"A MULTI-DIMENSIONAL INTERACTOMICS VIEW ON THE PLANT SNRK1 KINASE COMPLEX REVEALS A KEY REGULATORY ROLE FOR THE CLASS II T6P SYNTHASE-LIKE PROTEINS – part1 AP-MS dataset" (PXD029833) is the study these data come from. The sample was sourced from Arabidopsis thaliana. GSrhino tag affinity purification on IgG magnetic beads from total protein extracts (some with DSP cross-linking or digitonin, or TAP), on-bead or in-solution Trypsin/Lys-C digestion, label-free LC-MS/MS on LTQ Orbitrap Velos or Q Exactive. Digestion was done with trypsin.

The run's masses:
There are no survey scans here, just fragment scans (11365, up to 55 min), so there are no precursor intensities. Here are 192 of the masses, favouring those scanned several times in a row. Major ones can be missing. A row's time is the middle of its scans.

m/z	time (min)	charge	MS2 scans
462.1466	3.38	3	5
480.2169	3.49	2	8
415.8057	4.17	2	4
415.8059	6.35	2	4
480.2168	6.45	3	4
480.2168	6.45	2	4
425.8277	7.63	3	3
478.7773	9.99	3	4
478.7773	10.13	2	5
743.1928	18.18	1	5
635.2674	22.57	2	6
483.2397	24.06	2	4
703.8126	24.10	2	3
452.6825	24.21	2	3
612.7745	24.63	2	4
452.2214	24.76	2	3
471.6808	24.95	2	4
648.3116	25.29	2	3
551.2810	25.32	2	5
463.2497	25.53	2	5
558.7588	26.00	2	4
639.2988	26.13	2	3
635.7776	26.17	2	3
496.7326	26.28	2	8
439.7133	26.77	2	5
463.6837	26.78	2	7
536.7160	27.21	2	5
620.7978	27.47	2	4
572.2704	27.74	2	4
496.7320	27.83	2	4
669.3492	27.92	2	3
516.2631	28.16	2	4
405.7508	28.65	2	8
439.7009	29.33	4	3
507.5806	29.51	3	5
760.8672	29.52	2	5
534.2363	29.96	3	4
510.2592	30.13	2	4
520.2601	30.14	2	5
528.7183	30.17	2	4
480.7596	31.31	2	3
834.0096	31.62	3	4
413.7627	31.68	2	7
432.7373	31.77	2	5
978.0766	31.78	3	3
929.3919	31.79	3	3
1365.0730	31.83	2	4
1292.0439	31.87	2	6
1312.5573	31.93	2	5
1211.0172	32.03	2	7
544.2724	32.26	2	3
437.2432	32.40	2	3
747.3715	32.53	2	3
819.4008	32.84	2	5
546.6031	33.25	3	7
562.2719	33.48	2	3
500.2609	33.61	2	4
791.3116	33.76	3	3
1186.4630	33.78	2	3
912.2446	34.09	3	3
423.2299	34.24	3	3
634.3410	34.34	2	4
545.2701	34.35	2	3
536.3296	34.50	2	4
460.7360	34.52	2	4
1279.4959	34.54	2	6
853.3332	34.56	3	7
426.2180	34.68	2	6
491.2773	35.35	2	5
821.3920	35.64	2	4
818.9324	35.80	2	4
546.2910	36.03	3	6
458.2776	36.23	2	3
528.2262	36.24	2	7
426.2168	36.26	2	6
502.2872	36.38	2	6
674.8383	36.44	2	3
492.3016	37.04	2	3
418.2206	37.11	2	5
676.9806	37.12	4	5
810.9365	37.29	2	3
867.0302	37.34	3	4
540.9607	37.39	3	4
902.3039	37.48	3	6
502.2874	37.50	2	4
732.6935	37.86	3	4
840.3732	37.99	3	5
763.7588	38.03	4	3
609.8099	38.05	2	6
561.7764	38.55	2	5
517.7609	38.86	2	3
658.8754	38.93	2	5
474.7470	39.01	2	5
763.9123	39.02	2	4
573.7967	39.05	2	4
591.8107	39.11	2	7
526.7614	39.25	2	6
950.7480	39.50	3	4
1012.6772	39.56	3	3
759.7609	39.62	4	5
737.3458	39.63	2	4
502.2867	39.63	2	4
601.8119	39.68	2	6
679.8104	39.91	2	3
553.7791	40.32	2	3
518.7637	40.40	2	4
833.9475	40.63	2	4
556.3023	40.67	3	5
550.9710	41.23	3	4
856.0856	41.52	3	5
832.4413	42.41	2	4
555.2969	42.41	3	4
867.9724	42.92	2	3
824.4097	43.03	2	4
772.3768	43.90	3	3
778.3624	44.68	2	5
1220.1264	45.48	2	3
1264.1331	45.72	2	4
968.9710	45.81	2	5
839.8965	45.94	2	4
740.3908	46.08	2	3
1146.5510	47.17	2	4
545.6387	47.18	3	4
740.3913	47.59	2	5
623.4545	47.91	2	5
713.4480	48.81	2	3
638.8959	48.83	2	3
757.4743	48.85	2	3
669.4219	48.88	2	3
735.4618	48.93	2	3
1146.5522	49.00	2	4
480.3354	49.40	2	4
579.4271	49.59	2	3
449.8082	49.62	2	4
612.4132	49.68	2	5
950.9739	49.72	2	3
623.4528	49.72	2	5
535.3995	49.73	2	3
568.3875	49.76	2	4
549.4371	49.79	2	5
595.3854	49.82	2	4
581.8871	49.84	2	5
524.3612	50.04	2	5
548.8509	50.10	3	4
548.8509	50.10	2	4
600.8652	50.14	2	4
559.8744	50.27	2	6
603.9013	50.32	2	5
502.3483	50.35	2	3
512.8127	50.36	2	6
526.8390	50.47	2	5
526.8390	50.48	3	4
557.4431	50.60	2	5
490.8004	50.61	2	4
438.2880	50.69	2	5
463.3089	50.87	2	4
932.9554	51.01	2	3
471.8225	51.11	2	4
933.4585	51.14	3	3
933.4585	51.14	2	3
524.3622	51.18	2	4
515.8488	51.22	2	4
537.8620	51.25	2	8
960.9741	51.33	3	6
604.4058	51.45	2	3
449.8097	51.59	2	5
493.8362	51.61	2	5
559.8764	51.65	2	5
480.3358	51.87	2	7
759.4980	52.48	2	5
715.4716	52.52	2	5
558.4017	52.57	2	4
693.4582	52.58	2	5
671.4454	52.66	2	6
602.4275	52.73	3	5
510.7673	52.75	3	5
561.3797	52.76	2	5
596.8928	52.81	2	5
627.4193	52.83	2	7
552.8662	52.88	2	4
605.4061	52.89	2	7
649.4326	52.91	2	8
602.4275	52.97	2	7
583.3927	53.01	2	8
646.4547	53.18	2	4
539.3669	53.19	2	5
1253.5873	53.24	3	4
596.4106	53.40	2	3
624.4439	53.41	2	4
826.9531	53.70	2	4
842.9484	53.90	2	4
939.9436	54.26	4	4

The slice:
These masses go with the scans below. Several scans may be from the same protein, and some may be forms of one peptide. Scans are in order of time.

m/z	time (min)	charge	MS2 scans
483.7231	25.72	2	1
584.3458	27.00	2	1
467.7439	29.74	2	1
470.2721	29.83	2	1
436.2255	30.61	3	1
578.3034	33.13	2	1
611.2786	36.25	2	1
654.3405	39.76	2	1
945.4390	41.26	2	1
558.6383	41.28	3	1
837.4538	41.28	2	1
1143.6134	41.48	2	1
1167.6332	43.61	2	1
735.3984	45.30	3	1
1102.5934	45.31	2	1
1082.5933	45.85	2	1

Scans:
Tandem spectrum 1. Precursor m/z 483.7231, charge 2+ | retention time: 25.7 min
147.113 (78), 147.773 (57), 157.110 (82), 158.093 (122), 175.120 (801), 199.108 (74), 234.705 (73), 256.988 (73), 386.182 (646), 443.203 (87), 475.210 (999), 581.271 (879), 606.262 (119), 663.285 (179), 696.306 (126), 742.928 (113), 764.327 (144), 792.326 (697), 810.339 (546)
Match: RNDGYGER (high, 99%)
Ion assignments: 157.110 y1-H2O | 158.093 y1-NH3 | 175.120 y1 | 386.182 b3 | 443.203 b4 | 475.210 p-NH3++ | 581.271 y5 | 606.262 b5 | 663.285 b6 | 696.306 y6 | 792.326 b7 | 810.339 y7

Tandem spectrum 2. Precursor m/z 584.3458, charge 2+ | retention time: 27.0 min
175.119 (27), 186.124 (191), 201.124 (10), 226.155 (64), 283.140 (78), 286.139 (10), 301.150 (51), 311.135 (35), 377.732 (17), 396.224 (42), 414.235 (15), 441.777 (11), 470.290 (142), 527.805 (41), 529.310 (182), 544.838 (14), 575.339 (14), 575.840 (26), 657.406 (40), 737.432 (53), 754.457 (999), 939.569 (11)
Match: LDGKPKPVASR (high, 99%)
Ion assignments: 175.119 y1 | 186.124 int(GK) | 201.124 a2 | 226.155 int(KP) | 286.139 b3 | 301.150 int(DGK) | 377.732 y7++ | 396.224 b4-H2O | 414.235 b4 | 441.777 y8++ | 470.290 y9++ | 527.805 y10++ | 529.310 y5 | 575.339 p-H2O++ | 575.840 p-NH3++ | 657.406 y6 | 737.432 y7-NH3 | 754.457 y7 | 939.569 y9

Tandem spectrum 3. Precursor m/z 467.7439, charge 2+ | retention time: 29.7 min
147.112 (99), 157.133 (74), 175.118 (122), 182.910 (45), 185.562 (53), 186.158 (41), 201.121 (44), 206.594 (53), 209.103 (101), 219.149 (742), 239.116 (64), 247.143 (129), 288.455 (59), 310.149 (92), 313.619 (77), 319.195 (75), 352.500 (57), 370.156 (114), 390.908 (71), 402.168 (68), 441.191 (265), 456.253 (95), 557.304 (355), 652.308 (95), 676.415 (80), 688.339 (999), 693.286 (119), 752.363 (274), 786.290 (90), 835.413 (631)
Match: VFMTHATK (high, 99%)
Ion assignments: 147.112 y1 | 209.103 int(HA) | 219.149 a2 | 247.143 b2 | 310.149 int(THA) | 319.195 y3 | 370.156 int(MTH) | 441.191 int(MTHA) | 456.253 y4 | 557.304 y5 | 688.339 y6 | 835.413 y7

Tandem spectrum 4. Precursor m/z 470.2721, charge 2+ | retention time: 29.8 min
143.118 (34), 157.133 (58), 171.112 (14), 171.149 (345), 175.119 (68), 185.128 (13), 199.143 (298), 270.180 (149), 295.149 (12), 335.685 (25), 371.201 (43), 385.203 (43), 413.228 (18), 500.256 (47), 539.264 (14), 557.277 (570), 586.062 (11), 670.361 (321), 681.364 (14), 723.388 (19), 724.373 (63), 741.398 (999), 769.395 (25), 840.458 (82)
Match: VIGIGRSTH (medium, 70%); else anything else (very low, 30%)
Ion assignments: 270.180 b3 | 335.685 y6++ | 500.256 y4 | 539.264 y5-H2O | 557.277 y5 | 670.361 y6 | 840.458 y8

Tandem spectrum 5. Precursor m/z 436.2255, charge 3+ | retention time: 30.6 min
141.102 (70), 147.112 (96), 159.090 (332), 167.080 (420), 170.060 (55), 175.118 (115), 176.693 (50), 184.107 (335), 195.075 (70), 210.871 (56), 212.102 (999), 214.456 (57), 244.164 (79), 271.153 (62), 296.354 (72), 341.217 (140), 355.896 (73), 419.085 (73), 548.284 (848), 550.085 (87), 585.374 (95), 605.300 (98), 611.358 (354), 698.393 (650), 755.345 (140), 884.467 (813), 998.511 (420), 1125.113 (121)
Match: PNPNWSNRPPK (high, 99%)
Ion assignments: 147.112 y1 | 159.090 imm W | 184.107 a2 | 195.075 b2-NH3 | 212.102 b2 | 244.164 y2 | 341.217 y3 | 548.284 y9++ | 605.300 y10++ | 611.358 y5 | 698.393 y6 | 884.467 y7 | 998.511 y8

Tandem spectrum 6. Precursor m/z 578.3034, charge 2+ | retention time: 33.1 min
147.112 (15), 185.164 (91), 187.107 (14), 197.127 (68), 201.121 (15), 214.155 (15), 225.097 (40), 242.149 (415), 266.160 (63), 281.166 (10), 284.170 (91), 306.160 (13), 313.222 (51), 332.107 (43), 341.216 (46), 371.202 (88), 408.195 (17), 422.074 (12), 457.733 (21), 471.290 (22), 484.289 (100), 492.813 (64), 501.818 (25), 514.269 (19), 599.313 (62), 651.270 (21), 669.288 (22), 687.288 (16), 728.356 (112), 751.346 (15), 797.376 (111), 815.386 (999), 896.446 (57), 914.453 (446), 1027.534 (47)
Match: GALVSEDLSHK (high, 99%)
Ion assignments: 147.112 y1 | 187.107 int(VS) | 201.121 int(LS) | 214.155 a3 | 225.097 int(SH) | 242.149 b3 | 266.160 y2-H2O | 284.170 y2 | 313.222 a4 | 332.107 int(SED) | 341.216 b4 | 371.202 y3 | 408.195 y7++ | 457.733 y8++ | 484.289 y4 | 514.269 y9++ | 599.313 y5 | 728.356 y6 | 797.376 y7-H2O | 815.386 y7 | 896.446 y8-H2O | 914.453 y8 | 1027.534 y9

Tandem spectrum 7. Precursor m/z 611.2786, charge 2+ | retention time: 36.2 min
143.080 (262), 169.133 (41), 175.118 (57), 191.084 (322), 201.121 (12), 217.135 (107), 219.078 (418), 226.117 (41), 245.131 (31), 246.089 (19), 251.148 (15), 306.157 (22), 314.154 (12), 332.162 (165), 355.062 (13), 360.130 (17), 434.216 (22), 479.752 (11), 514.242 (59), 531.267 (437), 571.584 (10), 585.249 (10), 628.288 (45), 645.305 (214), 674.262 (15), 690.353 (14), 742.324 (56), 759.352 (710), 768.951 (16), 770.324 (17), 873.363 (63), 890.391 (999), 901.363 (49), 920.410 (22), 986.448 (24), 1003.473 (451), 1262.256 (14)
Match: SMIMNNPQMR (high, 99%)
Ion assignments: 175.118 y1 | 191.084 a2 | 217.135 int(MI-CO) | 219.078 b2 | 226.117 int(PQ) | 245.131 int(MI) | 246.089 int(MN) | 306.157 y2 | 314.154 b3-H2O | 332.162 b3 | 360.130 int(MNN) | 434.216 y3 | 514.242 y4-NH3 | 531.267 y4 | 628.288 y5-NH3 | 645.305 y5 | 674.262 b6-NH3 | 742.324 y6-NH3 | 759.352 y6 | 770.324 b7-H2O | 873.363 y7-NH3 | 890.391 y7 | 986.448 y8-NH3 | 1003.473 y8

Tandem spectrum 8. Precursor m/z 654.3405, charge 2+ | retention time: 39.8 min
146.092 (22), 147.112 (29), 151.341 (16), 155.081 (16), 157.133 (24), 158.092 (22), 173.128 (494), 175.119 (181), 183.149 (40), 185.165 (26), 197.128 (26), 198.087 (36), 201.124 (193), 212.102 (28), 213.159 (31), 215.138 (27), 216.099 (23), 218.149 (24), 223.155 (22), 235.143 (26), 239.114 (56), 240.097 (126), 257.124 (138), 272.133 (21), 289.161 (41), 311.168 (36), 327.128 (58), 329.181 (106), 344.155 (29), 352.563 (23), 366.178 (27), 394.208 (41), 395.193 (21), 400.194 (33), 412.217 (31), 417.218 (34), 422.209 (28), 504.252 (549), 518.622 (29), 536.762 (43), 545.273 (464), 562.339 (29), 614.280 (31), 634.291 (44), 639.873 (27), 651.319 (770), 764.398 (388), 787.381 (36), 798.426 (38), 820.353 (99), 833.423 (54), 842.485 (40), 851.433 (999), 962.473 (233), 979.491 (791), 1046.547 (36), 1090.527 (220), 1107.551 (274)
Match: SLQQSLFSQNR (high, 99%)
Ion assignments: 158.092 y1-NH3 | 173.128 a2 | 175.119 y1 | 198.087 int(QS-H2O) | 201.124 b2 | 216.099 int(QS) | 257.124 int(QQ) | 272.133 y2-NH3 | 289.161 y2 | 311.168 b3-H2O | 329.181 b3 | 344.155 int(QQS) | 400.194 y3-NH3 | 417.218 y3 | 504.252 y4 | 545.273 y9-H2O++ | 634.291 y5-NH3 | 651.319 y5 | 764.398 y6 | 833.423 y7-H2O | 851.433 y7 | 962.473 y8-NH3 | 979.491 y8 | 1090.527 y9-NH3 | 1107.551 y9

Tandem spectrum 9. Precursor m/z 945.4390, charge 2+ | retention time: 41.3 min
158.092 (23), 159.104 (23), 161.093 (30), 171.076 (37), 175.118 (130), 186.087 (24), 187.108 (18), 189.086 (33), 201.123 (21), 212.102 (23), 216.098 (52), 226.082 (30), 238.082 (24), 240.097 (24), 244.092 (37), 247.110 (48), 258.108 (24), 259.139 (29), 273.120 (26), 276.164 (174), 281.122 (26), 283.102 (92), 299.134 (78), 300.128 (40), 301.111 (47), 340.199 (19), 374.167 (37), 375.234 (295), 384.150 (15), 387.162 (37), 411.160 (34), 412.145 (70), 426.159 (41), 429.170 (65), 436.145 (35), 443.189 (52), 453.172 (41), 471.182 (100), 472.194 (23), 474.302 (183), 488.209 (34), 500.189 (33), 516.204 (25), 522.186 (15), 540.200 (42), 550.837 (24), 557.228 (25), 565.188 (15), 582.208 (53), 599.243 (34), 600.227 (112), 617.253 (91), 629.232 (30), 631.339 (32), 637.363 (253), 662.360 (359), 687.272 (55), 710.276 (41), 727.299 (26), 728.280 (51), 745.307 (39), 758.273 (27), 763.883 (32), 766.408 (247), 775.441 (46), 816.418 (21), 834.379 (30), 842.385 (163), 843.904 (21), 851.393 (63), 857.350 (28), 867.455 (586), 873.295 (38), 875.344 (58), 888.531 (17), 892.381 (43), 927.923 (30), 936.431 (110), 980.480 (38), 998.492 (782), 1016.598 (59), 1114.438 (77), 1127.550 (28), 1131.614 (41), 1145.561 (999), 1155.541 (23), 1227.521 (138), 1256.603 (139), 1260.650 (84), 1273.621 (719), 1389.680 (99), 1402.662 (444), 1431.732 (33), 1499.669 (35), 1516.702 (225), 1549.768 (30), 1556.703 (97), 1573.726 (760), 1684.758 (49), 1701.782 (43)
Match: TSQGNEQFMTEYVVTR (high, 99%)
Ion assignments: 158.092 y1-NH3 | 161.093 a2 | 171.076 b2-H2O | 175.118 y1 | 186.087 int(QG) | 189.086 b2 | 201.123 int(VT) | 216.098 int(SQ) | 226.082 int(NE-H2O) | 240.097 int(EQ-H2O) | 244.092 int(NE) | 258.108 int(EQ) | 259.139 y2-NH3 | 273.120 int(SQG) | 276.164 y2 | 283.102 int(GNE-H2O) | 299.134 b3-H2O | 300.128 int(QGN) | 301.111 int(GNE) | 374.167 b4 | 375.234 y3 | 387.162 int(SQGN) | 429.170 int(QGNE) | 471.182 b5-NH3 | 474.302 y4 | 488.209 b5 | 599.243 b6-H2O | 600.227 b6-NH3 | 617.253 b6 | 637.363 y5 | 727.299 b7-H2O | 728.280 b7-NH3 | 745.307 b7 | 766.408 y6 | 842.385 y14-H2O++ | 851.393 y14++ | 867.455 y7 | 875.344 b8-NH3 | 892.381 b8 | 936.431 p-H2O++ | 980.480 y8-H2O | 998.492 y8 | 1127.550 y9-H2O | 1145.561 y9 | 1256.603 y10-NH3 | 1273.621 y10 | 1402.662 y11 | 1499.669 y12-NH3 | 1516.702 y12 | 1556.703 y13-NH3 | 1573.726 y13 | 1684.758 y14-NH3 | 1701.782 y14

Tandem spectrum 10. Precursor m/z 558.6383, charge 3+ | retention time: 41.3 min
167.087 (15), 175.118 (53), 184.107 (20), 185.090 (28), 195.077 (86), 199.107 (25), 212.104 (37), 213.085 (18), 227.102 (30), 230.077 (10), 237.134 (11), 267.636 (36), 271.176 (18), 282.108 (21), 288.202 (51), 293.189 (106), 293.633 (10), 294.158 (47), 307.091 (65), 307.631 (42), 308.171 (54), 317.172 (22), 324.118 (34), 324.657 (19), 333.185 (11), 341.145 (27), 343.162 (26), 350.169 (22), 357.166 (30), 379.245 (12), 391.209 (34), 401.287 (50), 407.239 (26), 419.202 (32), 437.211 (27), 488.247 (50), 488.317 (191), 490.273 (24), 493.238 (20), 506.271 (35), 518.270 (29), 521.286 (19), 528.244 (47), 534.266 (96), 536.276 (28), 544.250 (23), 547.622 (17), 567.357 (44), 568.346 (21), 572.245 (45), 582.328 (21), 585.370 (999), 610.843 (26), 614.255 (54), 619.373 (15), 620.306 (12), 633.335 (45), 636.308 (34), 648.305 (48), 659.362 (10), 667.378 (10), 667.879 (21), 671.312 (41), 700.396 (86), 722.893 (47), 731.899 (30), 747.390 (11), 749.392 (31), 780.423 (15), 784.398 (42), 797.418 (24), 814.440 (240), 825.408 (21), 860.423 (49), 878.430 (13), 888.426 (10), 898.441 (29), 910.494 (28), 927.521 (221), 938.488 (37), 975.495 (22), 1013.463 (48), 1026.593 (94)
Match: NPELGHVLNDPSILR (high, 99%)
Ion assignments: 175.118 y1 | 184.107 a2 | 185.090 int(PS) | 195.077 b2-NH3 | 199.107 int(PE-CO) | 212.104 b2 | 213.085 int(DP) | 227.102 int(PE) | 230.077 int(ND) | 237.134 int(HV) | 271.176 y2-NH3 | 288.202 y2 | 293.189 y5++ | 308.171 int(LGH) | 324.118 b3-NH3 | 324.657 b6++ | 341.145 b3 | 343.162 int(LND) | 401.287 y3 | 407.239 int(LGHV) | 437.211 int(ELGH) | 488.317 y4 | 493.238 b5-H2O | 534.266 int(PELGH) | 567.357 y5-H2O | 568.346 y5-NH3 | 582.328 y10++ | 585.370 y5 | 610.843 y11++ | 633.335 int(PELGHV) | 648.305 b6 | 667.378 y12++ | 700.396 y6 | 722.893 y13-H2O++ | 731.899 y13++ | 780.423 y14++ | 797.418 y7-NH3 | 814.440 y7 | 910.494 y8-NH3 | 927.521 y8 | 1026.593 y9

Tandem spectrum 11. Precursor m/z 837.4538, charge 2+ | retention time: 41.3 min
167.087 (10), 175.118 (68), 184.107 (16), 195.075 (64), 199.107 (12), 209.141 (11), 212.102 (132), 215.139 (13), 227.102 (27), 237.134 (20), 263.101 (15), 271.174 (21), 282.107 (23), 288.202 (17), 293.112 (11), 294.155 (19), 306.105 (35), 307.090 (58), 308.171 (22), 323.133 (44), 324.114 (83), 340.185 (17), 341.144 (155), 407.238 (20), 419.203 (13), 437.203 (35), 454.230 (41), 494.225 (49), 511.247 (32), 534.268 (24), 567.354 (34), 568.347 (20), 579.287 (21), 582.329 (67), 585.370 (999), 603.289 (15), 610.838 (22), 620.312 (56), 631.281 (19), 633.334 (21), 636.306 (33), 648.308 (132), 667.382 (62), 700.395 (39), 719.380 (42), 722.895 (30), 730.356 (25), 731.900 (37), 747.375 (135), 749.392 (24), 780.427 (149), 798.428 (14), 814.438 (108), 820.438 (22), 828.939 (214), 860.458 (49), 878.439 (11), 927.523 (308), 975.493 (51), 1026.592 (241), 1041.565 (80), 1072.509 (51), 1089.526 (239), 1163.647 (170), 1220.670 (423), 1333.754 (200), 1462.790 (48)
The same neutral mass as scan 10, in a different charge state and at about the same time. Recurring here: scan 10's y7, y8, y9, y10++, y11++, y12++, y13++ and y14++.
Match: NPELGHVLNDPSILR (high, 99%)
Ion assignments: 175.118 y1 | 184.107 a2 | 195.075 b2-NH3 | 199.107 int(PE-CO) | 209.141 int(HV-CO) | 212.102 b2 | 227.102 int(PE) | 237.134 int(HV) | 271.174 y2-NH3 | 288.202 y2 | 294.155 int(GHV) | 308.171 int(LGH) | 323.133 b3-H2O | 324.114 b3-NH3 | 340.185 int(PEL) | 341.144 b3 | 407.238 int(LGHV) | 437.203 b4-NH3 | 454.230 b4 | 494.225 b5-NH3 | 511.247 b5 | 534.268 int(PELGH) | 567.354 y5-H2O | 568.347 y5-NH3 | 582.329 y10++ | 585.370 y5 | 610.838 y11++ | 620.312 a6 | 631.281 b6-NH3 | 633.334 int(PELGHV) | 648.308 b6 | 667.382 y12++ | 700.395 y6 | 719.380 a7 | 722.895 y13-H2O++ | 730.356 b7-NH3 | 731.900 y13++ | 747.375 b7 | 780.427 y14++ | 814.438 y7 | 828.939 p-NH3++ | 860.458 b8 | 927.523 y8 | 1026.592 y9 | 1072.509 b10-NH3 | 1089.526 b10 | 1163.647 y10 | 1220.670 y11 | 1333.754 y12 | 1462.790 y13

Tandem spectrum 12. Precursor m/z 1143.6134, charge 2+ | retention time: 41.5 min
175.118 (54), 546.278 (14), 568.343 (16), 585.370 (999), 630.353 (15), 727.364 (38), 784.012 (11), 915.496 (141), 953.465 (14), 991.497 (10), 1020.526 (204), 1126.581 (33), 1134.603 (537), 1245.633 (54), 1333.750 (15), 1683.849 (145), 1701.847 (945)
Against scan 10, this peptide measures about 612.32 Da heavier. Shared peaks include that scan's y1 and y5. Shifted by that mass: scan 10's b3 to 953.465 (b8 here).
Match: ELVDRNPELGHVLNDPSILR (fairly high, 90%)
Ion assignments: 175.118 y1 | 568.343 y5-NH3 | 585.370 y5 | 727.364 b6 | 915.496 y16++ | 953.465 b8 | 991.497 b18-NH3++ | 1134.603 p-H2O++ | 1333.750 y12 | 1683.849 b15-H2O | 1701.847 b15

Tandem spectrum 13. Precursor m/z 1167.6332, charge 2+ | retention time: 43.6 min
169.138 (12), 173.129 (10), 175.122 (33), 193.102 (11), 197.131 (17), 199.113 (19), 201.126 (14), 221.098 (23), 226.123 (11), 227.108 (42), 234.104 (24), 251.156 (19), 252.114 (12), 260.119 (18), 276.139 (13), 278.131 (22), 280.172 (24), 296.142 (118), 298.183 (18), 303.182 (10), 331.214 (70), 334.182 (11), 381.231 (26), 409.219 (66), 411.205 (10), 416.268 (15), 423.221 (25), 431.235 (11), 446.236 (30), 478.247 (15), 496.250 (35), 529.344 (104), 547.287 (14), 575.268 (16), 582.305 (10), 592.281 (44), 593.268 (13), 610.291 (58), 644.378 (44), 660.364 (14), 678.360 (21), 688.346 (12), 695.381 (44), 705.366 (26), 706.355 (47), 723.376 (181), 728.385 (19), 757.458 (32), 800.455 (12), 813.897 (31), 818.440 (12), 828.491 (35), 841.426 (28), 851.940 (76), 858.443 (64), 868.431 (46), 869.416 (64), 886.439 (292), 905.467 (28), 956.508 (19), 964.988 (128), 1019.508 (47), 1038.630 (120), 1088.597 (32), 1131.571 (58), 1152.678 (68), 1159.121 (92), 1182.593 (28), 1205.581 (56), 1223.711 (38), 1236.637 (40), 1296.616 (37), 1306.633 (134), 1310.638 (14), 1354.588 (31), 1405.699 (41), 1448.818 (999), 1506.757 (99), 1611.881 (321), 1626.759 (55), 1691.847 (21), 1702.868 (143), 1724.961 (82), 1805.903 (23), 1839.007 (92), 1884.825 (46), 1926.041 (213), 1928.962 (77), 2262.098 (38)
Match: GTHLSNLYPQANPLAIDLLQR (high, 99%)
Ion assignments: 175.122 y1 | 303.182 y2 | 409.219 b4 | 416.268 y3 | 478.247 b5-H2O | 496.250 b5 | 529.344 y4 | 592.281 b6-H2O | 593.268 b6-NH3 | 610.291 b6 | 644.378 y5 | 688.346 b13-H2O++ | 695.381 a7 | 705.366 b7-H2O | 706.355 b7-NH3 | 723.376 b7 | 757.458 y6 | 828.491 y7 | 858.443 a8 | 868.431 b8-H2O | 869.416 b8-NH3 | 886.439 b8 | 1038.630 y9 | 1088.597 y19++ | 1152.678 y10 | 1159.121 p-NH3++ | 1182.593 b11 | 1223.711 y11 | 1296.616 b12 | 1448.818 y13 | 1506.757 b14 | 1611.881 y14 | 1724.961 y15 | 1805.903 b17 | 1839.007 y16 | 1926.041 y17

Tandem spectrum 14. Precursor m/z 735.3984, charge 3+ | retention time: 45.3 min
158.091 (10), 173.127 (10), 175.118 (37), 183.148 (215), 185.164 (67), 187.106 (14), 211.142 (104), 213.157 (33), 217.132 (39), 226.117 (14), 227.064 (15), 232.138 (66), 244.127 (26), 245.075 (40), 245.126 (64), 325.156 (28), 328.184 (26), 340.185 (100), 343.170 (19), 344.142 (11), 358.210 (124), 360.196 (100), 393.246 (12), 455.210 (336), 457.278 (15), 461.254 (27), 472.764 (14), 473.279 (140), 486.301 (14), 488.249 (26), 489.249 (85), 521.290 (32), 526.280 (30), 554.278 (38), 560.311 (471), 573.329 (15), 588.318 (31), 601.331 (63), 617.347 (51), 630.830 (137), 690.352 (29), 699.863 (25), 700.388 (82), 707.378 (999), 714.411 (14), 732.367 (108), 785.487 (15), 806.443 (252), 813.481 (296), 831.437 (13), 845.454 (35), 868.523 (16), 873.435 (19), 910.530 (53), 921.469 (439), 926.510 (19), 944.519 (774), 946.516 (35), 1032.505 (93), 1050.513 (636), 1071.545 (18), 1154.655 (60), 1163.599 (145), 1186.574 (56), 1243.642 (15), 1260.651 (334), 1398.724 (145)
Match: VLDKPFLMPIEDVFSIQGR (high, 99%)
Ion assignments: 158.091 y1-NH3 | 175.118 y1 | 183.148 int(PI-CO) | 185.164 a2 | 211.142 int(PI) | 213.157 b2 | 217.132 int(PF-CO) | 227.064 int(ED-H2O) | 232.138 y2 | 244.127 int(DK) | 245.075 int(ED) | 245.126 int(PF) | 328.184 b3 | 340.185 int(PIE) | 343.170 y3-NH3 | 344.142 int(EDV) | 358.210 int(PFL) | 360.196 y3 | 455.210 int(PIED) | 472.764 b8++ | 473.279 y4 | 486.301 int(KPFL) | 488.249 int(DKPF) | 489.249 int(PFLM) | 521.290 b9++ | 554.278 int(PIEDV) | 560.311 y5 | 630.830 y11++ | 690.352 y6-NH3 | 699.863 b12++ | 707.378 y6 | 785.487 a7 | 806.443 y7 | 813.481 b7 | 921.469 y8 | 926.510 b8-H2O | 944.519 b8 | 1032.505 y9-H2O | 1050.513 y9 | 1154.655 b10 | 1163.599 y10 | 1260.651 y11 | 1398.724 b12

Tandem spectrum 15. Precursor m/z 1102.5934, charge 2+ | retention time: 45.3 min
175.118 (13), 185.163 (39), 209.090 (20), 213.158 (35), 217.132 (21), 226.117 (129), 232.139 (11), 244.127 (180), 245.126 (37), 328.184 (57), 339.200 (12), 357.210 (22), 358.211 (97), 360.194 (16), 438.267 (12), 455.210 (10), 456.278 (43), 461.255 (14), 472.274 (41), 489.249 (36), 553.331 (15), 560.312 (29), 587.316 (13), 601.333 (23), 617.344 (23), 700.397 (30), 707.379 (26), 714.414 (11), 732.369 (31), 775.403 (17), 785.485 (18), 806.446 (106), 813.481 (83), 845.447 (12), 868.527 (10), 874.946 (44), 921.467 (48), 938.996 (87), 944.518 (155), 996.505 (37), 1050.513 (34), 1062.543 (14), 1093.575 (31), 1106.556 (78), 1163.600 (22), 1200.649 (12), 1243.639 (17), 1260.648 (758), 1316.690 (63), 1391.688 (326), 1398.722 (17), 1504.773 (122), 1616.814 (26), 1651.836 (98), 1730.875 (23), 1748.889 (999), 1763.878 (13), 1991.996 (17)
Same neutral mass as scan 14, in a different charge state and at about the same time. Recurring here: that scan's y3, y5, y6, y7, y8, y9, y10 and y11.
Match: VLDKPFLMPIEDVFSIQGR (high, 99%)
Ion assignments: 175.118 y1 | 185.163 a2 | 213.158 b2 | 217.132 int(PF-CO) | 232.139 y2 | 244.127 int(DK) | 245.126 int(PF) | 328.184 b3 | 357.210 int(LDK) | 358.211 int(PFL) | 360.194 y3 | 438.267 b4-H2O | 455.210 int(PIED) | 456.278 b4 | 489.249 int(PFLM) | 553.331 b5 | 560.312 y5 | 700.397 b6 | 707.379 y6 | 785.485 a7 | 806.446 y7 | 813.481 b7 | 874.946 y15++ | 921.467 y8 | 938.996 y16++ | 944.518 b8 | 996.505 y17++ | 1050.513 y9 | 1093.575 p-H2O++ | 1163.600 y10 | 1260.648 y11 | 1391.688 y12 | 1398.722 b12 | 1504.773 y13 | 1651.836 y14 | 1730.875 y15-H2O | 1748.889 y15 | 1991.996 y17

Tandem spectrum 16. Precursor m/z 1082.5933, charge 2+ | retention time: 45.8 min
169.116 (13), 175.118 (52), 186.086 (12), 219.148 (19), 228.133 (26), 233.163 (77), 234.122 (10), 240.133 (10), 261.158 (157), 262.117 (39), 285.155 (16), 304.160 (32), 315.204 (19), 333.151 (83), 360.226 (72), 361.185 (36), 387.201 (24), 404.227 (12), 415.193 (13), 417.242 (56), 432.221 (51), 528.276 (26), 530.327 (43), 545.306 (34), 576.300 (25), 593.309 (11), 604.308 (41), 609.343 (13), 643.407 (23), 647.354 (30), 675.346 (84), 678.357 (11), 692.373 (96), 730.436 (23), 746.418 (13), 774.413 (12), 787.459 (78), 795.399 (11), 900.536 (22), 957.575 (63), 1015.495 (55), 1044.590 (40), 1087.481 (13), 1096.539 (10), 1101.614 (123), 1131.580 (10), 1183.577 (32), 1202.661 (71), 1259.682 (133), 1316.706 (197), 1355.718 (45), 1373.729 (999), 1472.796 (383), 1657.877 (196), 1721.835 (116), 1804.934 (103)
Match: FLVFNAVGGGTGSGLGSLLLER (high, 99%)
Ion assignments: 175.118 y1 | 186.086 int(NA) | 228.133 int(AVG) | 233.163 a2 | 234.122 int(FN-CO) | 261.158 b2 | 262.117 int(FN) | 285.155 int(NAV) | 304.160 y2 | 333.151 int(FNA) | 360.226 b3 | 361.185 int(VFN) | 417.242 y3 | 432.221 int(VFNA) | 530.327 y4 | 604.308 b5-NH3 | 643.407 y5 | 675.346 b6-NH3 | 678.357 y15-H2O++ | 692.373 b6 | 730.436 y6 | 774.413 b7-NH3 | 787.459 y7 | 900.536 y8 | 957.575 y9 | 1044.590 y10 | 1101.614 y11 | 1202.661 y12 | 1259.682 y13 | 1316.706 y14 | 1355.718 y15-H2O | 1373.729 y15 | 1472.796 y16 | 1657.877 y18 | 1804.934 y19

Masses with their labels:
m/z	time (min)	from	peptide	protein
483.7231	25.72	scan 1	RNDGYGER	DNA/RNA-binding protein Alba-like domain-containing protein (A0A178V8F0)
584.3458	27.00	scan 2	LDGKPKPVASR	At3g53970
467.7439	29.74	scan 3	VFMTHATK	CPSF73-I
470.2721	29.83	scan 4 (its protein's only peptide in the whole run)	VIGIGRSTH (uncertain)	Uncharacterized protein (Q0WRC4), if the peptide is right (rests on one peptide)
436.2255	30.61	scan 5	PNPNWSNRPPK	MORF8
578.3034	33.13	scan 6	GALVSEDLSHK	MORF8
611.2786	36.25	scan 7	SMIMNNPQMR	DSK2A (or a close relative)
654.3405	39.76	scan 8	SLQQSLFSQNR	DSK2A
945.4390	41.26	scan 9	TSQGNEQFMTEYVVTR	MPK7
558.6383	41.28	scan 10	NPELGHVLNDPSILR	DSK2A (or a close relative)
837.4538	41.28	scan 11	NPELGHVLNDPSILR	DSK2A (or a close relative)
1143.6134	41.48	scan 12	ELVDRNPELGHVLNDPSILR	DSK2A (or a close relative)
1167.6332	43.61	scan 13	GTHLSNLYPQANPLAIDLLQR	MPK7
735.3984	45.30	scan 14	VLDKPFLMPIEDVFSIQGR	TUFA
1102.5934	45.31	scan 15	VLDKPFLMPIEDVFSIQGR	TUFA
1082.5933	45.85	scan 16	FLVFNAVGGGTGSGLGSLLLER	TUBA2 (or a close relative)

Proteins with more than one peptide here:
- Scans 5 and 6: 2 peptides of Multiple organellar RNA editing factor 8, chloroplastic/mitochondrial (MORF8, Q9LKA5). These scans cover residues 77-87 and 150-160 of its 395 residues.
- Scans 7, 8, 10, 11 and 12: 4 peptides of Ubiquitin domain-containing protein DSK2a (DSK2A, Q9SII9). These scans cover residues 187-216 and 435-445 of its 538 residues. 3 of the peptides could also come from a close relative.
- Scans 9 and 13: 2 peptides of Mitogen-activated protein kinase 7 (MPK7, Q39027). These scans cover residues 182-197 and 278-298 of its 368 residues.